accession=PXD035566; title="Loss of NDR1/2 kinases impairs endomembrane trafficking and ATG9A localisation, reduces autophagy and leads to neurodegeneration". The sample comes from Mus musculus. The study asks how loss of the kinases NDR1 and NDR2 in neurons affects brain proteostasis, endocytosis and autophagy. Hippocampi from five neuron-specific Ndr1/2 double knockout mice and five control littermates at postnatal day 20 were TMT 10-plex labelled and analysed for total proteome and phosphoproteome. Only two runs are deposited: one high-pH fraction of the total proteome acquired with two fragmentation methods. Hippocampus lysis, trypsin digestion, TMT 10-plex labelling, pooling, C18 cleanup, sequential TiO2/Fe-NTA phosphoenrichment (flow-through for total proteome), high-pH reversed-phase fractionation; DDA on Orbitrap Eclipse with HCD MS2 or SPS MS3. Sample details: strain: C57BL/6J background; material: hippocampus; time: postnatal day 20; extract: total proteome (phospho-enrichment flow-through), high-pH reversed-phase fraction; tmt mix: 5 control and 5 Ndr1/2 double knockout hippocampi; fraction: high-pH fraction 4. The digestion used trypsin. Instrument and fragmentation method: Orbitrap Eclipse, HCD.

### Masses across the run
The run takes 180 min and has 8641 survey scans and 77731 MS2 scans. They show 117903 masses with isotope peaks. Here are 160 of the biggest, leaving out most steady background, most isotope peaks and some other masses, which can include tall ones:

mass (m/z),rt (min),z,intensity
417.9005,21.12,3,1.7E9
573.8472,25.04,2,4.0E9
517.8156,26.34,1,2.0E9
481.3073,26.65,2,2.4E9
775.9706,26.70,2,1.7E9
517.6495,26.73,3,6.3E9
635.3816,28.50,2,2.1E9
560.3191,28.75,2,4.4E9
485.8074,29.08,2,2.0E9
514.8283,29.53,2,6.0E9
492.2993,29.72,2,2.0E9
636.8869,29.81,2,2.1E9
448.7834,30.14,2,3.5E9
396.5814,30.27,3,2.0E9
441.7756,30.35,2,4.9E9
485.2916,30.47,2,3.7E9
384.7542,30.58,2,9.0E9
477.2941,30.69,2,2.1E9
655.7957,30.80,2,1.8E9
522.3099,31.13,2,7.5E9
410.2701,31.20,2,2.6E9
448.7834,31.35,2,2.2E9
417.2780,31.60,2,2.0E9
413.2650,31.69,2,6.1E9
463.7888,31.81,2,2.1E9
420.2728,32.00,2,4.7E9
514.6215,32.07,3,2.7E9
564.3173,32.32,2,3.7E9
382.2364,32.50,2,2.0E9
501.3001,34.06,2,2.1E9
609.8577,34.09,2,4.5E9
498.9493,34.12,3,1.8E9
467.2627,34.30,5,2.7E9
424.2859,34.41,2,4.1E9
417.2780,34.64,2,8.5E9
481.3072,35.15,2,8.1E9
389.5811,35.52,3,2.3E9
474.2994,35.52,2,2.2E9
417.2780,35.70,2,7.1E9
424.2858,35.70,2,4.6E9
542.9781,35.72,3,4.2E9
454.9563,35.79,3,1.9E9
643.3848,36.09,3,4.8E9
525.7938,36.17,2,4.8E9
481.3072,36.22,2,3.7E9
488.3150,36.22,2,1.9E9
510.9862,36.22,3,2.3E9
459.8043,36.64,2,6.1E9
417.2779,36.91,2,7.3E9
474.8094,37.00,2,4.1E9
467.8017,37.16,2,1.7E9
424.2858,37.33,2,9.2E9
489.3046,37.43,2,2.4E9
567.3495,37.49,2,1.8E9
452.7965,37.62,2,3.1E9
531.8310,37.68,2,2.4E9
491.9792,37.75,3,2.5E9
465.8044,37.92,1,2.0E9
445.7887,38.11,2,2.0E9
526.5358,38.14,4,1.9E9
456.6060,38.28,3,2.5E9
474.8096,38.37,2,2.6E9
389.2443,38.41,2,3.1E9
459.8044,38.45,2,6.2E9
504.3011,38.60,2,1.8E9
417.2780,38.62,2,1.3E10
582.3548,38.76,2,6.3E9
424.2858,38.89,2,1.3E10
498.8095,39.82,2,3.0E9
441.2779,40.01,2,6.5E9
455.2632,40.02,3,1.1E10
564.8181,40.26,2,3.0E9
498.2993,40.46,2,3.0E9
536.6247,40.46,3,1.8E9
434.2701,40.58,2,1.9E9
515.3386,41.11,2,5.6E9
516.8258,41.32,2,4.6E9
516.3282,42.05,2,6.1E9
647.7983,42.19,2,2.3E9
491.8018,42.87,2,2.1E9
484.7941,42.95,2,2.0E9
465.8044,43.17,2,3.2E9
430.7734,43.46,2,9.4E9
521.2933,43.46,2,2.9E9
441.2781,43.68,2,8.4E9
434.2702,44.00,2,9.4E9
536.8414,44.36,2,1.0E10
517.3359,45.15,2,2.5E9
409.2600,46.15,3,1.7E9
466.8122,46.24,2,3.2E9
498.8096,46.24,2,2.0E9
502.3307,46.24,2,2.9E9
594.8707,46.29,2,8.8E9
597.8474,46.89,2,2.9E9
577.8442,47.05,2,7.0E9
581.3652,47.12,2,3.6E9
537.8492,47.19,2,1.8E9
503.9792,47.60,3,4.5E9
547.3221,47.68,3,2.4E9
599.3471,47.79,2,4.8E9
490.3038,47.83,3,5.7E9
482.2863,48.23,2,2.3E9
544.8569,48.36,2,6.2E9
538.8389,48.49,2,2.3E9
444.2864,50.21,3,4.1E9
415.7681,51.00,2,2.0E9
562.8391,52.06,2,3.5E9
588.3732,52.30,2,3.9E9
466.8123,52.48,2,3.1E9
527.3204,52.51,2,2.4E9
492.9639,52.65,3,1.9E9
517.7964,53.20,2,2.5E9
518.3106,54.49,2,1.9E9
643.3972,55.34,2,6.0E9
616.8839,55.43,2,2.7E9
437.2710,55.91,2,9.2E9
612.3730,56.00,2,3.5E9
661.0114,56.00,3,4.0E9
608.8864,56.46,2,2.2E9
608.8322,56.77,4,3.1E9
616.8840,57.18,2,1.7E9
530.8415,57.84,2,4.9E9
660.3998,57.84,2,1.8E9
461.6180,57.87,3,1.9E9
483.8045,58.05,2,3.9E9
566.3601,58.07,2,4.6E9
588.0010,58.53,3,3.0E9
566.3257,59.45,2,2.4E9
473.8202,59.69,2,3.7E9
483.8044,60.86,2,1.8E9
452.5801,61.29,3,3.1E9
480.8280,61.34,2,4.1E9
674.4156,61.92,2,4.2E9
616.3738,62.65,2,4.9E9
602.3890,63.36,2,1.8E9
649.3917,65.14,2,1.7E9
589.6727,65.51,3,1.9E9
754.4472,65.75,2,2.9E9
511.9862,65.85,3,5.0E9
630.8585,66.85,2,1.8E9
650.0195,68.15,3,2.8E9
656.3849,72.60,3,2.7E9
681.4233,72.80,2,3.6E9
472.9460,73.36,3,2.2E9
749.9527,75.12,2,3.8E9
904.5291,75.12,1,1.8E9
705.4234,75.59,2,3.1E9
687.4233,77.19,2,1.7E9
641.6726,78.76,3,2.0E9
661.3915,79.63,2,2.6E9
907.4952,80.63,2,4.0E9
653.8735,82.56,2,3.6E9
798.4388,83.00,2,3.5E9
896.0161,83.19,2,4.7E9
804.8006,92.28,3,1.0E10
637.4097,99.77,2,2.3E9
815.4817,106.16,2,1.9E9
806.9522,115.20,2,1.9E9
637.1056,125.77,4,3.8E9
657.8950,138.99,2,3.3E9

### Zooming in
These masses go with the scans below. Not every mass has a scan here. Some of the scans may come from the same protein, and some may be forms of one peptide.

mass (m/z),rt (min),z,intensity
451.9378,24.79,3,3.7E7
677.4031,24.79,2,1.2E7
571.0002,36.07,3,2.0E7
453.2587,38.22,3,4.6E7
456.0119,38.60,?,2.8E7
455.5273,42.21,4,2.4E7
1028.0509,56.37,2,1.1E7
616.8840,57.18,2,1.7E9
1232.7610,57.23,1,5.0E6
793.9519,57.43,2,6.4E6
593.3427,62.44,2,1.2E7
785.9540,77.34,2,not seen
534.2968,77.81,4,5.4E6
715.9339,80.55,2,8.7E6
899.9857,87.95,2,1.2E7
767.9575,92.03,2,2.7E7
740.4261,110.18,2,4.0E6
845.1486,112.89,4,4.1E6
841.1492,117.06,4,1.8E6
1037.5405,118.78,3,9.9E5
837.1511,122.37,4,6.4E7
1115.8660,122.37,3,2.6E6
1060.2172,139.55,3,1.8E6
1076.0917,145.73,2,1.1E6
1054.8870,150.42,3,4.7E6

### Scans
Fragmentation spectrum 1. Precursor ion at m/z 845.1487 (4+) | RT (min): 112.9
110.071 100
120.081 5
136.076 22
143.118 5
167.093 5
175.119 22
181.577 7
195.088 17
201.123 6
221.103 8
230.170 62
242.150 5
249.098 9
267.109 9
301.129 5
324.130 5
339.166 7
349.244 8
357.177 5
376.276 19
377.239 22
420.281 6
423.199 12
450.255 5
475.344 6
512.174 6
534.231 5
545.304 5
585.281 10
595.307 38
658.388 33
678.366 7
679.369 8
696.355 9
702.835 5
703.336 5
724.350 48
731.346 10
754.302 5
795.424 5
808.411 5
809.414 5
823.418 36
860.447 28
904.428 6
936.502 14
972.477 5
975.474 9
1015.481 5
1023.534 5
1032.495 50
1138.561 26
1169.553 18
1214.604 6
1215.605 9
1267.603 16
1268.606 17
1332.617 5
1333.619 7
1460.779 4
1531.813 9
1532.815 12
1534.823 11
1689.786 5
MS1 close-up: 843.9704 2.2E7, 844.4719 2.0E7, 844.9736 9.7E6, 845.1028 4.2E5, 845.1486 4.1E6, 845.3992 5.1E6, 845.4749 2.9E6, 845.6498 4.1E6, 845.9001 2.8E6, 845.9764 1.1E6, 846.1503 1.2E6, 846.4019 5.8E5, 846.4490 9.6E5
Proposed peptides:
  (tmt)-FW(diox)EVISDEHGIDPTGTYHGDSDLQLER	90%
Identified fragments:
175.119: y1
545.304: y4
658.388: y5
860.447: y7
975.474: y8
1032.495: y9
1169.553: y10
585.281: y10^2
1332.617: y11
377.239: b1
595.307: b2
724.350: b3
823.418: b4
936.502: b5
1023.534: b6
1138.561: b7
1267.603: b8
702.835: b9^2
731.346: b10^2
1689.786: b12
349.244: a1
696.355: a3
795.424: a4
167.093: internal-HG-CO
195.088: internal-HG
201.123: internal-IS
242.150: internal-LQ
249.098: internal-EH-H2O
267.109: internal-EH
301.129: internal-YH
324.130: internal-EHG
357.177: internal-DLQ
423.199: internal-HGID
110.071: imm(H)
120.081: imm(F)
136.076: imm(Y)
230.170: tag ion
703.336: b9^2+i
1268.606: b8+i
1333.619: y11+i

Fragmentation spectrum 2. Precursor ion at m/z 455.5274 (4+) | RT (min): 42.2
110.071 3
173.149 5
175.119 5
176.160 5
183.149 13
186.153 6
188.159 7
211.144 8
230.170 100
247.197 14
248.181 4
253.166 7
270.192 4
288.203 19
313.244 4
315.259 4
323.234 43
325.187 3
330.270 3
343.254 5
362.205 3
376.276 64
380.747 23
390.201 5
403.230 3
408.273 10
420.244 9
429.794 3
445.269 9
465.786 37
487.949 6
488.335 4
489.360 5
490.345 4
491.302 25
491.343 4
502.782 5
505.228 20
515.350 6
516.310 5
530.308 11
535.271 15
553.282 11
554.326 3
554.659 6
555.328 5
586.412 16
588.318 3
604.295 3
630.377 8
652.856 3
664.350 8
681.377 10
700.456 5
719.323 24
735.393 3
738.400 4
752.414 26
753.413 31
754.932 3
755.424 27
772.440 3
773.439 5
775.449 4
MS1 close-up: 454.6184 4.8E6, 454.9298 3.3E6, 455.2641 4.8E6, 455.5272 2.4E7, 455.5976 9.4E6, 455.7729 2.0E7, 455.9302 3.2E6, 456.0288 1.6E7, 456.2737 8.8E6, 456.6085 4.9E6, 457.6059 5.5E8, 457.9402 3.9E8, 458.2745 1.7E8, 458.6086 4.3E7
Proposed peptides:
  (tmt)-IK(tmt)DDEIRDK(tmt)	99%
Identified fragments:
376.276: y1
491.302: y2
380.747: y4^2
445.269: y5^2
502.782: y6^2
343.254: b1
408.273: b3^2
465.786: b4^2
530.308: b5^2
630.377: y3-NH3
315.259: a1
588.318: internal-K(tmt)DD
230.170: tag ion

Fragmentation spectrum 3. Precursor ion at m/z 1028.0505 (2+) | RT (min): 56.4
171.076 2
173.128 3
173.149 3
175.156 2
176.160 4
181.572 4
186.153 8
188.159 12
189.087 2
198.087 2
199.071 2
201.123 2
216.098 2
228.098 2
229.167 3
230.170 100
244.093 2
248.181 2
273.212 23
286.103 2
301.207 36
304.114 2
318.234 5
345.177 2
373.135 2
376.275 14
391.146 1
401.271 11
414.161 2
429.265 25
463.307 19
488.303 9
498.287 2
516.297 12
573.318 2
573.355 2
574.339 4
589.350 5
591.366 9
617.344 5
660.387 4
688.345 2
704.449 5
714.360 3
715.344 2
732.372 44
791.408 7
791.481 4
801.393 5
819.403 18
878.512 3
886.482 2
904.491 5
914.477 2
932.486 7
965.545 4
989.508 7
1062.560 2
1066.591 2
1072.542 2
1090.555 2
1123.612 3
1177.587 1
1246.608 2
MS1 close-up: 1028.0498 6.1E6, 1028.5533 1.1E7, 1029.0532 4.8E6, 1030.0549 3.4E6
Proposed peptides:
  (tmt)-AQSTDSLGTSSSLQSK(tmt)	99%
Identified fragments:
376.275: y1
463.307: y2
591.366: y3
704.449: y4
791.481: y5
878.512: y6
965.545: y7
1066.591: y8
1123.612: y9
301.207: b1
429.265: b2
516.297: b3
617.344: b4
732.372: b5
819.403: b6
932.486: b7
989.508: b8
1090.555: b9
1177.587: b10
573.355: y3-H2O
574.339: y3-NH3
498.287: b3-H2O
714.360: b5-H2O
715.344: b5-NH3
801.393: b6-H2O
914.477: b7-H2O
1072.542: b9-H2O
1246.608: b11-H2O
273.212: a1
401.271: a2
488.303: a3
589.350: a4
791.408: a6
904.491: a7
1062.560: a9
171.076: internal-ST-H2O
173.128: internal-SL-CO
189.087: internal-ST
198.087: internal-QS-H2O
201.123: internal-SL
216.098: internal-QS
286.103: internal-STD-H2O
304.114: internal-STD
391.146: internal-STDS
230.170: tag ion

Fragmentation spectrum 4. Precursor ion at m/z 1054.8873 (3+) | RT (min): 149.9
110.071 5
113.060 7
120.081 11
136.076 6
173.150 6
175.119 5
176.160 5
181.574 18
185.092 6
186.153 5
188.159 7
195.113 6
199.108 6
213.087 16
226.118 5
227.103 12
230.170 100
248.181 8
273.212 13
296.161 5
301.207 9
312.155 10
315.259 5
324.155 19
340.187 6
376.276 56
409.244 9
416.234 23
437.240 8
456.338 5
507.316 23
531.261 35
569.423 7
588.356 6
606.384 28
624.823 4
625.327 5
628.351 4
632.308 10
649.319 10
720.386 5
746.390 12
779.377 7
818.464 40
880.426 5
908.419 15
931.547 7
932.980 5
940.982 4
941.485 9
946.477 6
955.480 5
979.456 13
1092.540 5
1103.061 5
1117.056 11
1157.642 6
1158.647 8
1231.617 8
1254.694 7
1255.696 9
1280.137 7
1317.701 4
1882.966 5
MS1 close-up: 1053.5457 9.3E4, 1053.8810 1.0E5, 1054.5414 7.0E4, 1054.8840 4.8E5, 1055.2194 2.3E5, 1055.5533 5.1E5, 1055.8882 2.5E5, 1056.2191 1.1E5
Proposed peptides:
  (tmt)-ADDTFEALRIEPFSSPPELPDVMK(tmt)	99%
Identified fragments:
376.276: y1
507.316: y2
606.384: y3
818.464: y5
931.547: y6
1157.642: y8
1254.694: y9
301.207: b1
416.234: b2
531.261: b3
632.308: b4
779.377: b5
908.419: b6
979.456: b7
1092.540: b8
624.823: b9^2
1231.617: b9-NH3
273.212: a1
880.426: a6
185.092: internal-SP
195.113: internal-PP
199.108: internal-EP-CO
213.087: internal-PD
227.103: internal-EP
312.155: internal-PDV
324.155: internal-PPE
340.187: internal-IEP
437.240: internal-PPEL
649.319: internal-PPELPD
120.081: imm(F)
230.170: tag ion
625.327: b9^2+i
1158.647: y8+i
1255.696: y9+i

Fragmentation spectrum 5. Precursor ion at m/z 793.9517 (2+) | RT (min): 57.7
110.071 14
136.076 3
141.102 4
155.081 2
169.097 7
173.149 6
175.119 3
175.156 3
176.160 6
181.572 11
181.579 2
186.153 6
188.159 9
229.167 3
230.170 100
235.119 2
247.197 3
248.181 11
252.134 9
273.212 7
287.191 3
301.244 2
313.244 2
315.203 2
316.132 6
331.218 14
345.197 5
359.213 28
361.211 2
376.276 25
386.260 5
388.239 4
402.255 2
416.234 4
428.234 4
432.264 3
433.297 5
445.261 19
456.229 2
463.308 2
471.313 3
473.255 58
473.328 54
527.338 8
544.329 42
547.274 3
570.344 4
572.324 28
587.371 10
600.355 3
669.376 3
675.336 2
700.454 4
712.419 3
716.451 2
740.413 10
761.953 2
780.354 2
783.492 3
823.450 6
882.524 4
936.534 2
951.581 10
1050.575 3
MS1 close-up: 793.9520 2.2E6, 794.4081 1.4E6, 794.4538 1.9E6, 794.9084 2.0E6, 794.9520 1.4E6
Proposed peptides:
  (tmt)-ENVPAM(ox)INPK(tmt)	99%
Identified fragments:
376.276: y1
473.328: y2
587.371: y3
700.454: y4
359.213: b1
473.255: b2
572.324: b3
669.376: b4
740.413: b5
570.344: y3-NH3
783.492: y5-CH4SO
951.581: y7-CH4SO
456.229: b2-NH3
823.450: b6-CH4SO
936.534: b7-CH4SO
1050.575: b8-CH4SO
331.218: a1
445.261: a2
544.329: a3
712.419: a5
761.953: p-CH4SO^2
141.102: internal-PA-CO
169.097: internal-PA
316.132: internal-PAM(ox)
230.170: tag ion

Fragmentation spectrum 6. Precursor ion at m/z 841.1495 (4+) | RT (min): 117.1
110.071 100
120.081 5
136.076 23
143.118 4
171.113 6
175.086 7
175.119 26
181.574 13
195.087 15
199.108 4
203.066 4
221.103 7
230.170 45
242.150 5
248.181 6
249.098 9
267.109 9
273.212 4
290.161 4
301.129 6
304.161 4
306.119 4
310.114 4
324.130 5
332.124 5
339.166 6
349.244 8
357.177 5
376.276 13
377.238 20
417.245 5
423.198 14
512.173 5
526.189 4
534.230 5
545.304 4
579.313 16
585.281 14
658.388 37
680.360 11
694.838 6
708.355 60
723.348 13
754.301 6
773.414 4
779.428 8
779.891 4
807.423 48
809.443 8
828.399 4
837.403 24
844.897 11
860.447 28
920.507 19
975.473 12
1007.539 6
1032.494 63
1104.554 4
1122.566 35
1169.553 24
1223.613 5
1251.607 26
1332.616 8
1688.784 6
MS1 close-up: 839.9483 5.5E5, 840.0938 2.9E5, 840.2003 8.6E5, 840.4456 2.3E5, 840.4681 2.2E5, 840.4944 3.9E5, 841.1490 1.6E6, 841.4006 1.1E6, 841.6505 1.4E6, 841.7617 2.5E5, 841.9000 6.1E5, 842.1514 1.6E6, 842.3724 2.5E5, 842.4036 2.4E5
Compared with scan 1, this peptide measures about 16.00 Da lighter. The peaks in common include scan 1's y4, y5, y7, y8, y9, y10, y10^2 and y11. Shifted by that mass: that scan's b2 to 579.313, b3 to 708.355, b4 to 807.423, b5 to 920.507, b6 to 1007.539.
Proposed peptides:
  (tmt)-FW(ox)EVISDEHGIDPTGTYHGDSDLQLER	90%
Identified fragments:
175.119: y1
304.161: y2
417.245: y3
545.304: y4
658.388: y5
773.414: y6
860.447: y7
975.473: y8
1032.494: y9
1169.553: y10
585.281: y10^2
1332.616: y11
1688.784: y15
844.897: y15^2
377.238: b1
579.313: b2
708.355: b3
807.423: b4
920.507: b5
1007.539: b6
1122.566: b7
1251.607: b8
694.838: b9^2
723.348: b10^2
779.891: b11^2
837.403: b12^2
1104.554: b7-H2O
828.399: b12-H2O^2
349.244: a1
680.360: a3
779.428: a4
1223.613: a8
143.118: internal-GI-CO
171.113: internal-GI
195.087: internal-HG
199.108: internal-PT
203.066: internal-SD
242.150: internal-LQ
249.098: internal-EH-H2O
267.109: internal-EH
301.129: internal-YH
306.119: internal-EHG-H2O
310.114: internal-HGD
324.130: internal-EHG
332.124: internal-W(ox)E
357.177: internal-DLQ
423.198: internal-HGID
110.071: imm(H)
120.081: imm(F)
136.076: imm(Y)
230.170: tag ion

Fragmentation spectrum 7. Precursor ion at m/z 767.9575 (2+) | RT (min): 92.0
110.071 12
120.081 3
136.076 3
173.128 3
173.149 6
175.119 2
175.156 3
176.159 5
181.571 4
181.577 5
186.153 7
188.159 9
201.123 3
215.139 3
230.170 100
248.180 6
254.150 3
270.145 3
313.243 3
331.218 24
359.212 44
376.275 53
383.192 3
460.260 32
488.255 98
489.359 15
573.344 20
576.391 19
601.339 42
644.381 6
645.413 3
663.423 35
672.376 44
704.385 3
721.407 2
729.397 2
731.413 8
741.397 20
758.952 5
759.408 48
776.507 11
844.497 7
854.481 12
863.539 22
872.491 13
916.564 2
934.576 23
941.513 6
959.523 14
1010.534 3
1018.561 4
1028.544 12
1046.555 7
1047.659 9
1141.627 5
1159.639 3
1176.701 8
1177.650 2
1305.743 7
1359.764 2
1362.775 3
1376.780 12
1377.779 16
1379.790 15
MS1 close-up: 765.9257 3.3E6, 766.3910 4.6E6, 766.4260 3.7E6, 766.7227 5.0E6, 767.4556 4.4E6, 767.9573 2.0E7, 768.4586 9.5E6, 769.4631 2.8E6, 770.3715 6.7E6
Proposed peptides:
  (tmt)-EEIASISSLK(tmt)	99%
Identified fragments:
376.275: y1
489.359: y2
576.391: y3
663.423: y4
776.507: y5
863.539: y6
934.576: y7
1047.659: y8
1176.701: y9
359.212: b1
488.255: b2
601.339: b3
672.376: b4
759.408: b5
872.491: b6
959.523: b7
1046.555: b8
1159.639: b9
645.413: y4-H2O
916.564: y7-H2O
741.397: b5-H2O
854.481: b6-H2O
941.513: b7-H2O
1028.544: b8-H2O
1141.627: b9-H2O
331.218: a1
460.260: a2
573.344: a3
644.381: a4
731.413: a5
844.497: a6
1018.561: a8
758.952: p-H2O^2
173.128: internal-SI-CO
201.123: internal-SI
230.170: tag ion

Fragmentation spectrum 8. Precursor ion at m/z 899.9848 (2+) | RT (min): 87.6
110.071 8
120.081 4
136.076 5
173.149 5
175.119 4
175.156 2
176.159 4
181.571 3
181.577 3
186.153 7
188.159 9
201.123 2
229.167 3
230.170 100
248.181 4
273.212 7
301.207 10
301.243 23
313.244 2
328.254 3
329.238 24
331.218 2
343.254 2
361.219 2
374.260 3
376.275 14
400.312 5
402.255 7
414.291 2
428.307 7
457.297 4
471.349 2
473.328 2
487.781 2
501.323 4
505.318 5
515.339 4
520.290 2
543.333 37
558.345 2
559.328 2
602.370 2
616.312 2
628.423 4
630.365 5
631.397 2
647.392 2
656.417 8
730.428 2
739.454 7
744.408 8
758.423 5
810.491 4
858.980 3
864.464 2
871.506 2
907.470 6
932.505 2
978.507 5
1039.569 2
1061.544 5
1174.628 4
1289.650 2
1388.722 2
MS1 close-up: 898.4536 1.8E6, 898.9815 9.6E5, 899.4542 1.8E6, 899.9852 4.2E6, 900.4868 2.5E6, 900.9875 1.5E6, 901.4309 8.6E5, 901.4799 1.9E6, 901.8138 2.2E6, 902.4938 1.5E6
Proposed peptides:
  (tmt)-ATVEQLM(ox)FEEK(tmt)	99%
Identified fragments:
376.275: y1
505.318: y2
301.207: b1
402.255: b2
501.323: b3
630.365: b4
758.423: b5
871.506: b6
864.464: y5-CH4SO
273.212: a1
374.260: a2
473.328: a3
602.370: a4
730.428: a5
120.081: imm(F)
230.170: tag ion

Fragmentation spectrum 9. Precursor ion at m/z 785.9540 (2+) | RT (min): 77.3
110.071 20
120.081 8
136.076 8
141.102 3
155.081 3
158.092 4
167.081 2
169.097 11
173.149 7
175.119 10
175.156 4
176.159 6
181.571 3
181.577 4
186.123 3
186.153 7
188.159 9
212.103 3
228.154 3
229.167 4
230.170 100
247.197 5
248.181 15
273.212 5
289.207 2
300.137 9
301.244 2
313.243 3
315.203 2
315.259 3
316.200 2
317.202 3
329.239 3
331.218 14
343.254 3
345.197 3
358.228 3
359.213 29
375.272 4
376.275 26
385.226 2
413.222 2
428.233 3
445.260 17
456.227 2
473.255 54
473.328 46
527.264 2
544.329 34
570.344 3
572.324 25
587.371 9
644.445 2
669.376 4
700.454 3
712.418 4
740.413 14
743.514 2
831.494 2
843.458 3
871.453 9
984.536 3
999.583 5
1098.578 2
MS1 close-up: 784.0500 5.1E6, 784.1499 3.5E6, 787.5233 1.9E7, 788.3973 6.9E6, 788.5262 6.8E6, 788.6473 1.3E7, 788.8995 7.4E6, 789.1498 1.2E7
Compared with scan 5, the neutral mass is about 16.00 Da lighter. Recurring here: that scan's b2, b3, b4, b5, y1, y2, y3 and y4.
Proposed peptides:
  (tmt)-ENVPAMINPK(tmt)	99%
Identified fragments:
376.275: y1
473.328: y2
587.371: y3
700.454: y4
831.494: y5
999.583: y7
359.213: b1
473.255: b2
572.324: b3
669.376: b4
740.413: b5
871.453: b6
984.536: b7
1098.578: b8
570.344: y3-NH3
456.227: b2-NH3
331.218: a1
445.260: a2
544.329: a3
712.418: a5
843.458: a6
141.102: internal-PA-CO
169.097: internal-PA
212.103: internal-NP
300.137: internal-PAM
413.222: internal-PAMI
527.264: internal-PAMIN
230.170: tag ion

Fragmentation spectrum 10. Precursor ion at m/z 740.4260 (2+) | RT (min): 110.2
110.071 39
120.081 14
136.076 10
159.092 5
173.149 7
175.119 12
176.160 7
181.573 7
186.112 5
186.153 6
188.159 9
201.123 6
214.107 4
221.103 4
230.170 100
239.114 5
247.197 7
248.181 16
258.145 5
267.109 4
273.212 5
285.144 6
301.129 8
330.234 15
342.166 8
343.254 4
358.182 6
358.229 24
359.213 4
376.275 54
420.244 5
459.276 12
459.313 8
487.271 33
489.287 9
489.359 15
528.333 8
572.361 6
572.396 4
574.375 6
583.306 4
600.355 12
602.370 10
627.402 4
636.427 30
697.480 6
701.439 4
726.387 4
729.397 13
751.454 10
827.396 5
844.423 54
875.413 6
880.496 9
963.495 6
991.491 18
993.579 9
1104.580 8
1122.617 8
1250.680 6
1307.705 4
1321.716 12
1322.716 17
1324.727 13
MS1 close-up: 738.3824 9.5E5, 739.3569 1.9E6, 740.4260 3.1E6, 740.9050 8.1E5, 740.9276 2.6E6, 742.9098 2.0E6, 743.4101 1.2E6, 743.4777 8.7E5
Proposed peptides:
  (tmt)-QELEDFLK(tmt)	99%
Identified fragments:
376.275: y1
489.359: y2
636.427: y3
751.454: y4
880.496: y5
993.579: y6
1122.617: y7
358.229: b1
487.271: b2
600.355: b3
729.397: b4
844.423: b5
991.491: b6
1104.580: b7
827.396: b5-NH3
330.234: a1
459.276: a2
572.361: a3
963.495: a6
120.081: imm(F)
230.170: tag ion

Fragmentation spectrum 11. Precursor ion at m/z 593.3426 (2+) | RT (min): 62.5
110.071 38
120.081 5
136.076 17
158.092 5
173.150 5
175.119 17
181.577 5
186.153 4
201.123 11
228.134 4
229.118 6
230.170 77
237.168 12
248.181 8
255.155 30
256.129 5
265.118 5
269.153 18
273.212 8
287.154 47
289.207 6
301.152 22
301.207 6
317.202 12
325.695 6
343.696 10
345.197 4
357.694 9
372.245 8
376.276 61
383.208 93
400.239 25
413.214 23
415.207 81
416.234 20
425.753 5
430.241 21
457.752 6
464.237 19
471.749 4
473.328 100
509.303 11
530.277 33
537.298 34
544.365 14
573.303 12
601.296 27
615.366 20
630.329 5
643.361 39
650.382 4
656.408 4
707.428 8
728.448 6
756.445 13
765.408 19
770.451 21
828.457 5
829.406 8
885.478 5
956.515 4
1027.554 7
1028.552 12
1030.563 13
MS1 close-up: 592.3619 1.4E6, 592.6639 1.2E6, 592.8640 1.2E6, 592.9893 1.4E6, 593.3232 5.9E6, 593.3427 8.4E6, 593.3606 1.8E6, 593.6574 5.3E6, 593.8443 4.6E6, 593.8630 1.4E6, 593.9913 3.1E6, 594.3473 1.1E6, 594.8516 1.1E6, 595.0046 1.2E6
Proposed peptides:
  (tmt)-ADNLIPGTR	99%
Identified fragments:
175.119: y1
430.241: y4
656.408: y6
770.451: y7
885.478: y8
301.207: b1
416.234: b2
530.277: b3
643.361: b4
756.445: b5
158.092: y1-NH3
413.214: y4-NH3
273.212: a1
615.366: a4
728.448: a5
230.170: tag ion
Likely also present: (tmt)-SM(ox)HLDIEYAPK(tmt)/3 at m/z 593.32, with y1 376.276, b2 464.237, y2 473.328, y3 544.365, b3 601.296, y4 707.428, b5 829.406

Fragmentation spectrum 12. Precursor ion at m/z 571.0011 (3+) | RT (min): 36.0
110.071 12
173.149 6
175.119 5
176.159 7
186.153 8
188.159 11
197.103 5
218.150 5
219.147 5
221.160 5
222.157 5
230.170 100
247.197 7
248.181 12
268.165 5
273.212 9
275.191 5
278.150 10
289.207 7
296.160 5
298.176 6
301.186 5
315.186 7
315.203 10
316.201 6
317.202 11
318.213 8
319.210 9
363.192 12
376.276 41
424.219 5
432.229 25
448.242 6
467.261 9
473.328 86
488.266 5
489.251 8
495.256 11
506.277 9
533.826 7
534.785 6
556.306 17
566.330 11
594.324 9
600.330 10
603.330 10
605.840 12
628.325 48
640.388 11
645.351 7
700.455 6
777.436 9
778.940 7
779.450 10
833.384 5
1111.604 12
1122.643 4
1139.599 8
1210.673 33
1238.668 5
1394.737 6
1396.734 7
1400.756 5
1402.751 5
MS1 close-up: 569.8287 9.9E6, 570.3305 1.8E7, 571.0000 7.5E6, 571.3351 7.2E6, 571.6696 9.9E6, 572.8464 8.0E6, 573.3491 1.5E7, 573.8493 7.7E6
Proposed peptides:
  (tmt)-SN(deam)GRPPTAGAVPK(tmt)	99%
Identified fragments:
376.276: y1
473.328: y2
700.455: y5
533.826: y9^2
640.388: y11^2
317.202: b1
432.229: b2
489.251: b3
645.351: b4
506.277: b8^2
534.785: b9^2
1139.599: b10
1238.668: b11
628.325: b4-NH3
363.192: b5-NH3^2
289.207: a1
1111.604: a10
1210.673: a11
268.165: internal-AVP
278.150: internal-PPT-H2O
296.160: internal-PPT
424.219: internal-PPTAG
495.256: internal-PPTAGA
230.170: tag ion

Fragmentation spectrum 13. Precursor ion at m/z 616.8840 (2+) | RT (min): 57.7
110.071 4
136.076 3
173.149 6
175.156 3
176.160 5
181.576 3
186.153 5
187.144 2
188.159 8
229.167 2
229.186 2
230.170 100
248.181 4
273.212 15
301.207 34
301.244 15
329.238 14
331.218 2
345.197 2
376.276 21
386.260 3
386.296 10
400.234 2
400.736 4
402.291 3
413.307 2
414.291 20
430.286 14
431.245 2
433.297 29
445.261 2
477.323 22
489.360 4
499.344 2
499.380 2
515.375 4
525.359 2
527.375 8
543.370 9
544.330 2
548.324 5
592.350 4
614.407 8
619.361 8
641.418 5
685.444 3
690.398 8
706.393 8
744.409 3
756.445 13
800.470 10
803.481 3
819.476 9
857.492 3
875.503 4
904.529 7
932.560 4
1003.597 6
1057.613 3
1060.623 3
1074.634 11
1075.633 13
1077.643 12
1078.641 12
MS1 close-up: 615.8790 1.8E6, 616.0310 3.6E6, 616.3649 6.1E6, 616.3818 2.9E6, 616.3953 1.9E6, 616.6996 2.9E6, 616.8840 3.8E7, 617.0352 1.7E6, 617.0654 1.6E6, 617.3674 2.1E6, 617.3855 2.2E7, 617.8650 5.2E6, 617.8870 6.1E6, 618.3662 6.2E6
Proposed peptides:
  (tmt)-AILNDTK(tmt)	99%
Identified fragments:
376.276: y1
477.323: y2
592.350: y3
706.393: y4
819.476: y5
932.560: y6
301.207: b1
414.291: b2
527.375: b3
641.418: b4
756.445: b5
857.492: b6
273.212: a1
386.296: a2
499.380: a3
230.170: tag ion

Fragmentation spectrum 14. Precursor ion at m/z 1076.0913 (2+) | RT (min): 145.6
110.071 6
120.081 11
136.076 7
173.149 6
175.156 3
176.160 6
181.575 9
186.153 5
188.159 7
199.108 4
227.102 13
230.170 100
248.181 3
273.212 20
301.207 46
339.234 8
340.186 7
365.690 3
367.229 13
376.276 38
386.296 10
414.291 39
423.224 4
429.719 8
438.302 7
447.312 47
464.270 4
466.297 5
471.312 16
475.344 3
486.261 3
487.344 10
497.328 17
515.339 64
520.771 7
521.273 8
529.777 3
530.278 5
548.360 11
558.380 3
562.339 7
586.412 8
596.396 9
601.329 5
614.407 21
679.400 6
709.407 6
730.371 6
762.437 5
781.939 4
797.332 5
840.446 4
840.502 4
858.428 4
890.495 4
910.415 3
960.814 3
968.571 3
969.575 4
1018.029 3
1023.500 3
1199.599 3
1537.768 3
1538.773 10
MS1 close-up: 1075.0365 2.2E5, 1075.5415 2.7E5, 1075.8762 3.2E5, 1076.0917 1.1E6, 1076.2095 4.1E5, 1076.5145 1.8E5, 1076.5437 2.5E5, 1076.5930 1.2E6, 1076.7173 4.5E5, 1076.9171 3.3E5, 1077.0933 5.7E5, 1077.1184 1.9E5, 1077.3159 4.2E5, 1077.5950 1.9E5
Proposed peptides:
  (tmt)-ALTVPELTQQ(deam)MFDAK(tmt)	50%
  (tmt)-ALTVPELTQ(deam)QMFDAK(tmt)	45%
Identified fragments, assuming the first:
376.276: y1
447.312: y2
562.339: y3
709.407: y4
840.446: y5
1537.768: y11
301.207: b1
414.291: b2
515.339: b3
614.407: b4
840.502: b6
497.328: b3-H2O
596.396: b4-H2O
273.212: a1
386.296: a2
487.344: a3
586.412: a4
199.108: internal-PE-CO
227.102: internal-PE
340.186: internal-PEL
120.081: imm(F)
230.170: tag ion

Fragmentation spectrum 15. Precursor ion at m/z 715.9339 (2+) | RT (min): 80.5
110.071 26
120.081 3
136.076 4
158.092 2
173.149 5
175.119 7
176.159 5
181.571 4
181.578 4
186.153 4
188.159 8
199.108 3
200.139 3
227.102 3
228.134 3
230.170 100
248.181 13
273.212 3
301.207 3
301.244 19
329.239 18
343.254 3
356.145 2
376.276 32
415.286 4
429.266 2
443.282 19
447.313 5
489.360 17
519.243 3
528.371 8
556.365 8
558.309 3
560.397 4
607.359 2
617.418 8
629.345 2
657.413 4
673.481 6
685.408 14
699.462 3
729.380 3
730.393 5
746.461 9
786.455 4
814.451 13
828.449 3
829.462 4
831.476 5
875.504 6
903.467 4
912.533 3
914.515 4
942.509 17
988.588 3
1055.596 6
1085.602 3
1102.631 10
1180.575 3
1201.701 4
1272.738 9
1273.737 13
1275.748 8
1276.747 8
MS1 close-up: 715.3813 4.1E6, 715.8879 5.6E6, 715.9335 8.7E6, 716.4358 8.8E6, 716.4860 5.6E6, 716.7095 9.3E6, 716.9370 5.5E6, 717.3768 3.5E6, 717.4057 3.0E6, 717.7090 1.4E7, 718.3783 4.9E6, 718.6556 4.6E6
Proposed peptides:
  (tmt)-VNLEEQLK(tmt)	99%
Identified fragments:
376.276: y1
489.360: y2
617.418: y3
746.461: y4
875.504: y5
988.588: y6
1102.631: y7
329.239: b1
443.282: b2
556.365: b3
685.408: b4
814.451: b5
942.509: b6
1055.596: b7
1085.602: y7-NH3
301.244: a1
415.286: a2
528.371: a3
657.413: a4
786.455: a5
914.515: a6
230.170: tag ion

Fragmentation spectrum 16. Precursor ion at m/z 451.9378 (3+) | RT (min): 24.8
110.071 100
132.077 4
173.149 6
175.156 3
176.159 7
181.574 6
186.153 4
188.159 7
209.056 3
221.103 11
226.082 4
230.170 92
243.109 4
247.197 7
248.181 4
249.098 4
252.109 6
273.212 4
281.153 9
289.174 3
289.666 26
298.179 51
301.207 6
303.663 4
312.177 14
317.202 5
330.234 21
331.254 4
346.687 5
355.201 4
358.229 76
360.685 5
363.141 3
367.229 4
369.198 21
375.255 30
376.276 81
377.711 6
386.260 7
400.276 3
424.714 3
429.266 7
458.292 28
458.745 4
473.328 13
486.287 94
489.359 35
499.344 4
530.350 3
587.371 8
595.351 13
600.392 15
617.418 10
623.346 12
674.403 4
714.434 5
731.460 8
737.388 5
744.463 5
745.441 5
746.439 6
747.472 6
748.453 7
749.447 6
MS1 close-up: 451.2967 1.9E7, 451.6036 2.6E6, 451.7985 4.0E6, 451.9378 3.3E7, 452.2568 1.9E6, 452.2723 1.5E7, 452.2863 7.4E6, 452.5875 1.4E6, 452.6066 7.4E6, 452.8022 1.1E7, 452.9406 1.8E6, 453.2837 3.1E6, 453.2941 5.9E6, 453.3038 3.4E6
Proposed peptides:
  (tmt)-QQHNQLK(tmt)	99%
Identified fragments:
376.276: y1
489.359: y2
617.418: y3
731.460: y4
358.229: b1
486.287: b2
623.346: b3
312.177: b3^2
737.388: b4
369.198: b4^2
600.392: y3-NH3
714.434: y4-NH3
303.663: b3-NH3^2
360.685: b4-NH3^2
424.714: b5-NH3^2
330.234: a1
458.292: a2
595.351: a3
243.109: internal-NQ
252.109: internal-HN
110.071: imm(H)
230.170: tag ion

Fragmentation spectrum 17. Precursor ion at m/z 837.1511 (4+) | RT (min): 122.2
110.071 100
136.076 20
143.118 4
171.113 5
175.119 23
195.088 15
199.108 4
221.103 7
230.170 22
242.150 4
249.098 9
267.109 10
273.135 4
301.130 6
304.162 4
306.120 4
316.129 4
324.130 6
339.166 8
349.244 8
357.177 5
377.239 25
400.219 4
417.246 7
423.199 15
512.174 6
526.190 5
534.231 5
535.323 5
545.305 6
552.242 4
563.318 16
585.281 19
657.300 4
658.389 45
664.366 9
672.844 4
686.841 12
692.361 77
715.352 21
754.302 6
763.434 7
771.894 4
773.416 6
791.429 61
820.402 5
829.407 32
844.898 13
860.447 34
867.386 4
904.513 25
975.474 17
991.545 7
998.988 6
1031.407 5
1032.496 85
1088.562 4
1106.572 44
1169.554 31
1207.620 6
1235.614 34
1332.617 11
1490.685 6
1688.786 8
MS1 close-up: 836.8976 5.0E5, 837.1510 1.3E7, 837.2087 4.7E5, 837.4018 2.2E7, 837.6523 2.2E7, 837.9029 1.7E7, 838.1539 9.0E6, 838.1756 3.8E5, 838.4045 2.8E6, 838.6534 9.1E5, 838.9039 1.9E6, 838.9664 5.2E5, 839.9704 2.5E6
Compared with scan 6, the neutral mass is about 15.99 Da lighter. The peaks in common include scan 6's y7, y8, y9, y10, y10^2, y11, y15 and y15^2. Moved by the same mass: that scan's b2 to 563.318, b3 to 692.361, b4 to 791.429, b5 to 904.513, b6 to 991.545.
Proposed peptides:
  (tmt)-FWEVISDEHGIDPTGTYHGDSDLQLER	99%
Identified fragments:
175.119: y1
304.162: y2
417.246: y3
545.305: y4
658.389: y5
773.416: y6
860.447: y7
975.474: y8
1032.496: y9
1169.554: y10
585.281: y10^2
1332.617: y11
1490.685: y13
1688.786: y15
844.898: y15^2
377.239: b1
563.318: b2
692.361: b3
791.429: b4
904.513: b5
991.545: b6
1106.572: b7
1235.614: b8
686.841: b9^2
715.352: b10^2
771.894: b11^2
829.407: b12^2
400.219: y3-NH3
1088.562: b7-H2O
820.402: b12-H2O^2
349.244: a1
535.323: a2
664.366: a3
763.434: a4
1207.620: a8
143.118: internal-GI-CO
171.113: internal-GI
195.088: internal-HG
199.108: internal-PT
242.150: internal-LQ
249.098: internal-EH-H2O
267.109: internal-EH
273.135: internal-YH-CO
301.130: internal-YH
306.120: internal-EHG-H2O
316.129: internal-WE
324.130: internal-EHG
357.177: internal-DLQ
423.199: internal-HGID
657.300: internal-PTGTYH
110.071: imm(H)
136.076: imm(Y)
230.170: tag ion

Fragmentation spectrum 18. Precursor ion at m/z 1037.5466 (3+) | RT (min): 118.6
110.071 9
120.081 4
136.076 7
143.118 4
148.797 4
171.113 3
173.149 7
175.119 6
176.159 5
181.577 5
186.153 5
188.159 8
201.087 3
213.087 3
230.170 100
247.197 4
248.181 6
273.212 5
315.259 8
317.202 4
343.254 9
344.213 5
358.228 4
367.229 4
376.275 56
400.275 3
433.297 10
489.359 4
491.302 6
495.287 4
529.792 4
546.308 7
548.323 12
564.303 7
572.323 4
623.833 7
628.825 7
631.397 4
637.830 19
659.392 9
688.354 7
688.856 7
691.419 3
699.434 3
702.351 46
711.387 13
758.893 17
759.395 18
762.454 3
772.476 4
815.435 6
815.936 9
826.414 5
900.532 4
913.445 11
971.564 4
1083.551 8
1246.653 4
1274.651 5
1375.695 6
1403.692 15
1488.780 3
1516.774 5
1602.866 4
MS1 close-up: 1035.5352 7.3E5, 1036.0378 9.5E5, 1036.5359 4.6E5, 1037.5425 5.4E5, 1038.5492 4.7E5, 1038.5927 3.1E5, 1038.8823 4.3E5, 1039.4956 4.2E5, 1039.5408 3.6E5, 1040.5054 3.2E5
Proposed peptides:
  (tmt)-RLAENSASSEELLVAEVGISDYGDK(tmt)	98%
Identified fragments:
376.275: y1
491.302: y2
548.323: y3
711.387: y4
826.414: y5
913.445: y6
1083.551: y8
699.434: b4
529.792: b8^2
1274.651: b10
637.830: b10^2
1403.692: b11
702.351: b11^2
1516.774: b12
758.893: b12^2
815.435: b13^2
564.303: b9-H2O^2
628.825: b10-H2O^2
1246.653: a10
1375.695: a11
1488.780: a12
143.118: internal-VA-CO
171.113: internal-VA
201.087: internal-AE
136.076: imm(Y)
230.170: tag ion
759.395: b12^2+i
815.936: b13^2+i

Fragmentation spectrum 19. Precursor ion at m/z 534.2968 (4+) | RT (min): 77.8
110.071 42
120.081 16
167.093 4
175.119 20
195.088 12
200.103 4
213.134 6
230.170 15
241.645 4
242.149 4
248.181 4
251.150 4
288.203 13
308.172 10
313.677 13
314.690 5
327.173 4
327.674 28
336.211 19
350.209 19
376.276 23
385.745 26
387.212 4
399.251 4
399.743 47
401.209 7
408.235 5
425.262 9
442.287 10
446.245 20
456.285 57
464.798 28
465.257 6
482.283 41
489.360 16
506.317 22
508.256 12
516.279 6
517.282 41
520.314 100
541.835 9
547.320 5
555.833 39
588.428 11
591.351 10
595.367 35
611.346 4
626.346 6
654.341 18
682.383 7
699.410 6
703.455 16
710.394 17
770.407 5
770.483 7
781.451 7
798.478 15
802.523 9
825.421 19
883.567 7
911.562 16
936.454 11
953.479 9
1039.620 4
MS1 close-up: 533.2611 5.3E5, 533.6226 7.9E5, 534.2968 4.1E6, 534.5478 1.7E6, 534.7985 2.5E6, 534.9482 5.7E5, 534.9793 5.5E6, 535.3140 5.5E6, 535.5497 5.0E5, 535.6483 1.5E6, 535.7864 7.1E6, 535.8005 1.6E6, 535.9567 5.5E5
Proposed peptides:
  (tmt)-RQNAVLQAAQDDLGHLR	99%
Identified fragments:
175.119: y1
288.203: y2
425.262: y3
213.134: y3^2
482.283: y4
241.645: y4^2
595.367: y5
710.394: y6
825.421: y7
953.479: y8
314.690: b3^2
699.410: b4
350.209: b4^2
798.478: b5
399.743: b5^2
911.562: b6
456.285: b6^2
1039.620: b7
520.314: b7^2
555.833: b8^2
591.351: b9^2
770.407: b12^2
408.235: y3-NH3
465.257: y4-NH3
936.454: y8-NH3
611.346: b3-NH3
682.383: b4-NH3
781.451: b5-NH3
547.320: b8-NH3^2
770.483: a5
883.567: a6
167.093: internal-GH-CO
195.088: internal-GH
200.103: internal-QA
242.149: internal-LQ
251.150: internal-HL
308.172: internal-LGH
110.071: imm(H)
230.170: tag ion
Likely also present: (tmt)-TDAHFVDVIK(tmt)/3 at m/z 534.98, with y1 376.276, b2 446.245, y2 489.360, b3 517.282, y3 588.428, b4 654.341, y4 703.455, y5 802.523

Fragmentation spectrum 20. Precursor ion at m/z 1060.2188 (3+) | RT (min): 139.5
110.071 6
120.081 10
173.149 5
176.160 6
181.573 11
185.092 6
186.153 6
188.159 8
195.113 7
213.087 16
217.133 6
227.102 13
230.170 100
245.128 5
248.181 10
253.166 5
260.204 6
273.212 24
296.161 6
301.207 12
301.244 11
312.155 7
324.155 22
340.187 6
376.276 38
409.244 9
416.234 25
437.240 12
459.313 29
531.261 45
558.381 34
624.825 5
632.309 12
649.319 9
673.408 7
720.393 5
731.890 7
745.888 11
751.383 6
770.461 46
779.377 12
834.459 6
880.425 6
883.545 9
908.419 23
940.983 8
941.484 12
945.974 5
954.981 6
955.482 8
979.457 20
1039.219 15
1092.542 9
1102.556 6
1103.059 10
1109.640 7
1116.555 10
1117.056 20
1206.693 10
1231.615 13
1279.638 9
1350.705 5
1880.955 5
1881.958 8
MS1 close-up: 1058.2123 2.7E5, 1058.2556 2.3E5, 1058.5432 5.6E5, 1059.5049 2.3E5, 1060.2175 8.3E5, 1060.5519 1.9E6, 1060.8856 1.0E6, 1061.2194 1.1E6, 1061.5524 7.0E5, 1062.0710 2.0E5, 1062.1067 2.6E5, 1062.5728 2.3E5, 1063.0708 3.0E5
Relative to scan 4, this peptide measures about 15.99 Da heavier. The peaks in common include that scan's b3, b4, b5, b6, b7, b8, b9^2 and y1. Shifted by that mass: scan 4's y5 to 834.459.
Proposed peptides:
  (tmt)-ADDTFEALRIEPFSSPPELPDVM(ox)K(tmt)	95%
Identified fragments:
376.276: y1
834.459: y5
301.207: b1
416.234: b2
531.261: b3
632.309: b4
779.377: b5
908.419: b6
979.457: b7
1092.542: b8
624.825: b9^2
745.888: b11^2
954.981: b15^2
1116.555: b18^2
459.313: y2-CH4SO
558.381: y3-CH4SO
673.408: y4-CH4SO
770.461: y5-CH4SO
883.545: y6-CH4SO
1109.640: y8-CH4SO
1206.693: y9-CH4SO
1231.615: b9-NH3
945.974: b15-H2O^2
273.212: a1
751.383: a5
880.425: a6
312.155: internal-PDV
324.155: internal-PPE
340.187: internal-IEP
437.240: internal-PPEL
649.319: internal-PPELPD
120.081: imm(F)
230.170: tag ion
955.482: b15^2+i
1117.056: b18^2+i

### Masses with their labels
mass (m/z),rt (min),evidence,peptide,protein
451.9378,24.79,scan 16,(tmt)-QQHNQLK(tmt),Rabep1
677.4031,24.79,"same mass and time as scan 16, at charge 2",(tmt)-QQHNQLK(tmt),Rabep1
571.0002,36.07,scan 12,(tmt)-SN(deam)GRPPTAGAVPK(tmt),Tmem63b
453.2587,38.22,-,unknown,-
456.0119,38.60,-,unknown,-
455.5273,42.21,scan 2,(tmt)-IK(tmt)DDEIRDK(tmt),Tmem63b
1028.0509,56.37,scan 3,(tmt)-AQSTDSLGTSSSLQSK(tmt),Rabep1
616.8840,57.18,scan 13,(tmt)-AILNDTK(tmt),Rabep1
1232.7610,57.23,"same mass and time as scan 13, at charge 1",(tmt)-AILNDTK(tmt),Rabep1
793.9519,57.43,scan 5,(tmt)-ENVPAM(ox)INPK(tmt),Tmem63b
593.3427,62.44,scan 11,(tmt)-ADNLIPGTR,Isyna1
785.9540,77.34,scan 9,(tmt)-ENVPAMINPK(tmt),Tmem63b
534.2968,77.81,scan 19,(tmt)-RQNAVLQAAQDDLGHLR,Rabep1
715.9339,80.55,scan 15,(tmt)-VNLEEQLK(tmt),Rabep1
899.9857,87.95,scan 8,(tmt)-ATVEQLM(ox)FEEK(tmt),Rabep1
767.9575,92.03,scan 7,(tmt)-EEIASISSLK(tmt),Rabep1
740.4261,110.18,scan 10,(tmt)-QELEDFLK(tmt),Rabep1
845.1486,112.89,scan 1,(tmt)-FW(diox)EVISDEHGIDPTGTYHGDSDLQLER,Tubb4b (or a close relative)
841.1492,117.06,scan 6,(tmt)-FW(ox)EVISDEHGIDPTGTYHGDSDLQLER,Tubb4b (or a close relative)
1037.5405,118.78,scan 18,(tmt)-RLAENSASSEELLVAEVGISDYGDK(tmt),Erp29
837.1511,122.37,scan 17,(tmt)-FWEVISDEHGIDPTGTYHGDSDLQLER,Tubb4b (or a close relative)
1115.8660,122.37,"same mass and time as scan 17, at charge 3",(tmt)-FWEVISDEHGIDPTGTYHGDSDLQLER,Tubb4b (or a close relative)
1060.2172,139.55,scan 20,(tmt)-ADDTFEALRIEPFSSPPELPDVM(ox)K(tmt),Elob
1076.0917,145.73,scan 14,(tmt)-ALTVPELTQQ(deam)MFDAK(tmt) (site uncertain),Tubb4b (or a close relative)
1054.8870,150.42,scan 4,(tmt)-ADDTFEALRIEPFSSPPELPDVMK(tmt),Elob

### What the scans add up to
- Scans 1, 6, 14 and 17: 2 peptides of Tubulin beta-4B chain (Tubb4b, P68372). These scans cover residues 20-46 and 283-297 of its 445 residues. Each could also come from a close relative.
- Scans 2, 5, 9 and 12: 3 peptides of Mechanosensitive cation channel TMEM63B (Tmem63b, Q3TWI9). These scans cover residues 135-143, 305-314 and 755-767 of its 832 residues.
- Scans 3, 7, 8, 10, 13, 15, 16 and 19: 8 peptides of Rab GTPase-binding effector protein 1 (Rabep1, O35551). These scans cover residues 59-75, 271-277, 405-420, 579-586, 736-745, 777-784, 791-801 and 846-852 of its 862 residues.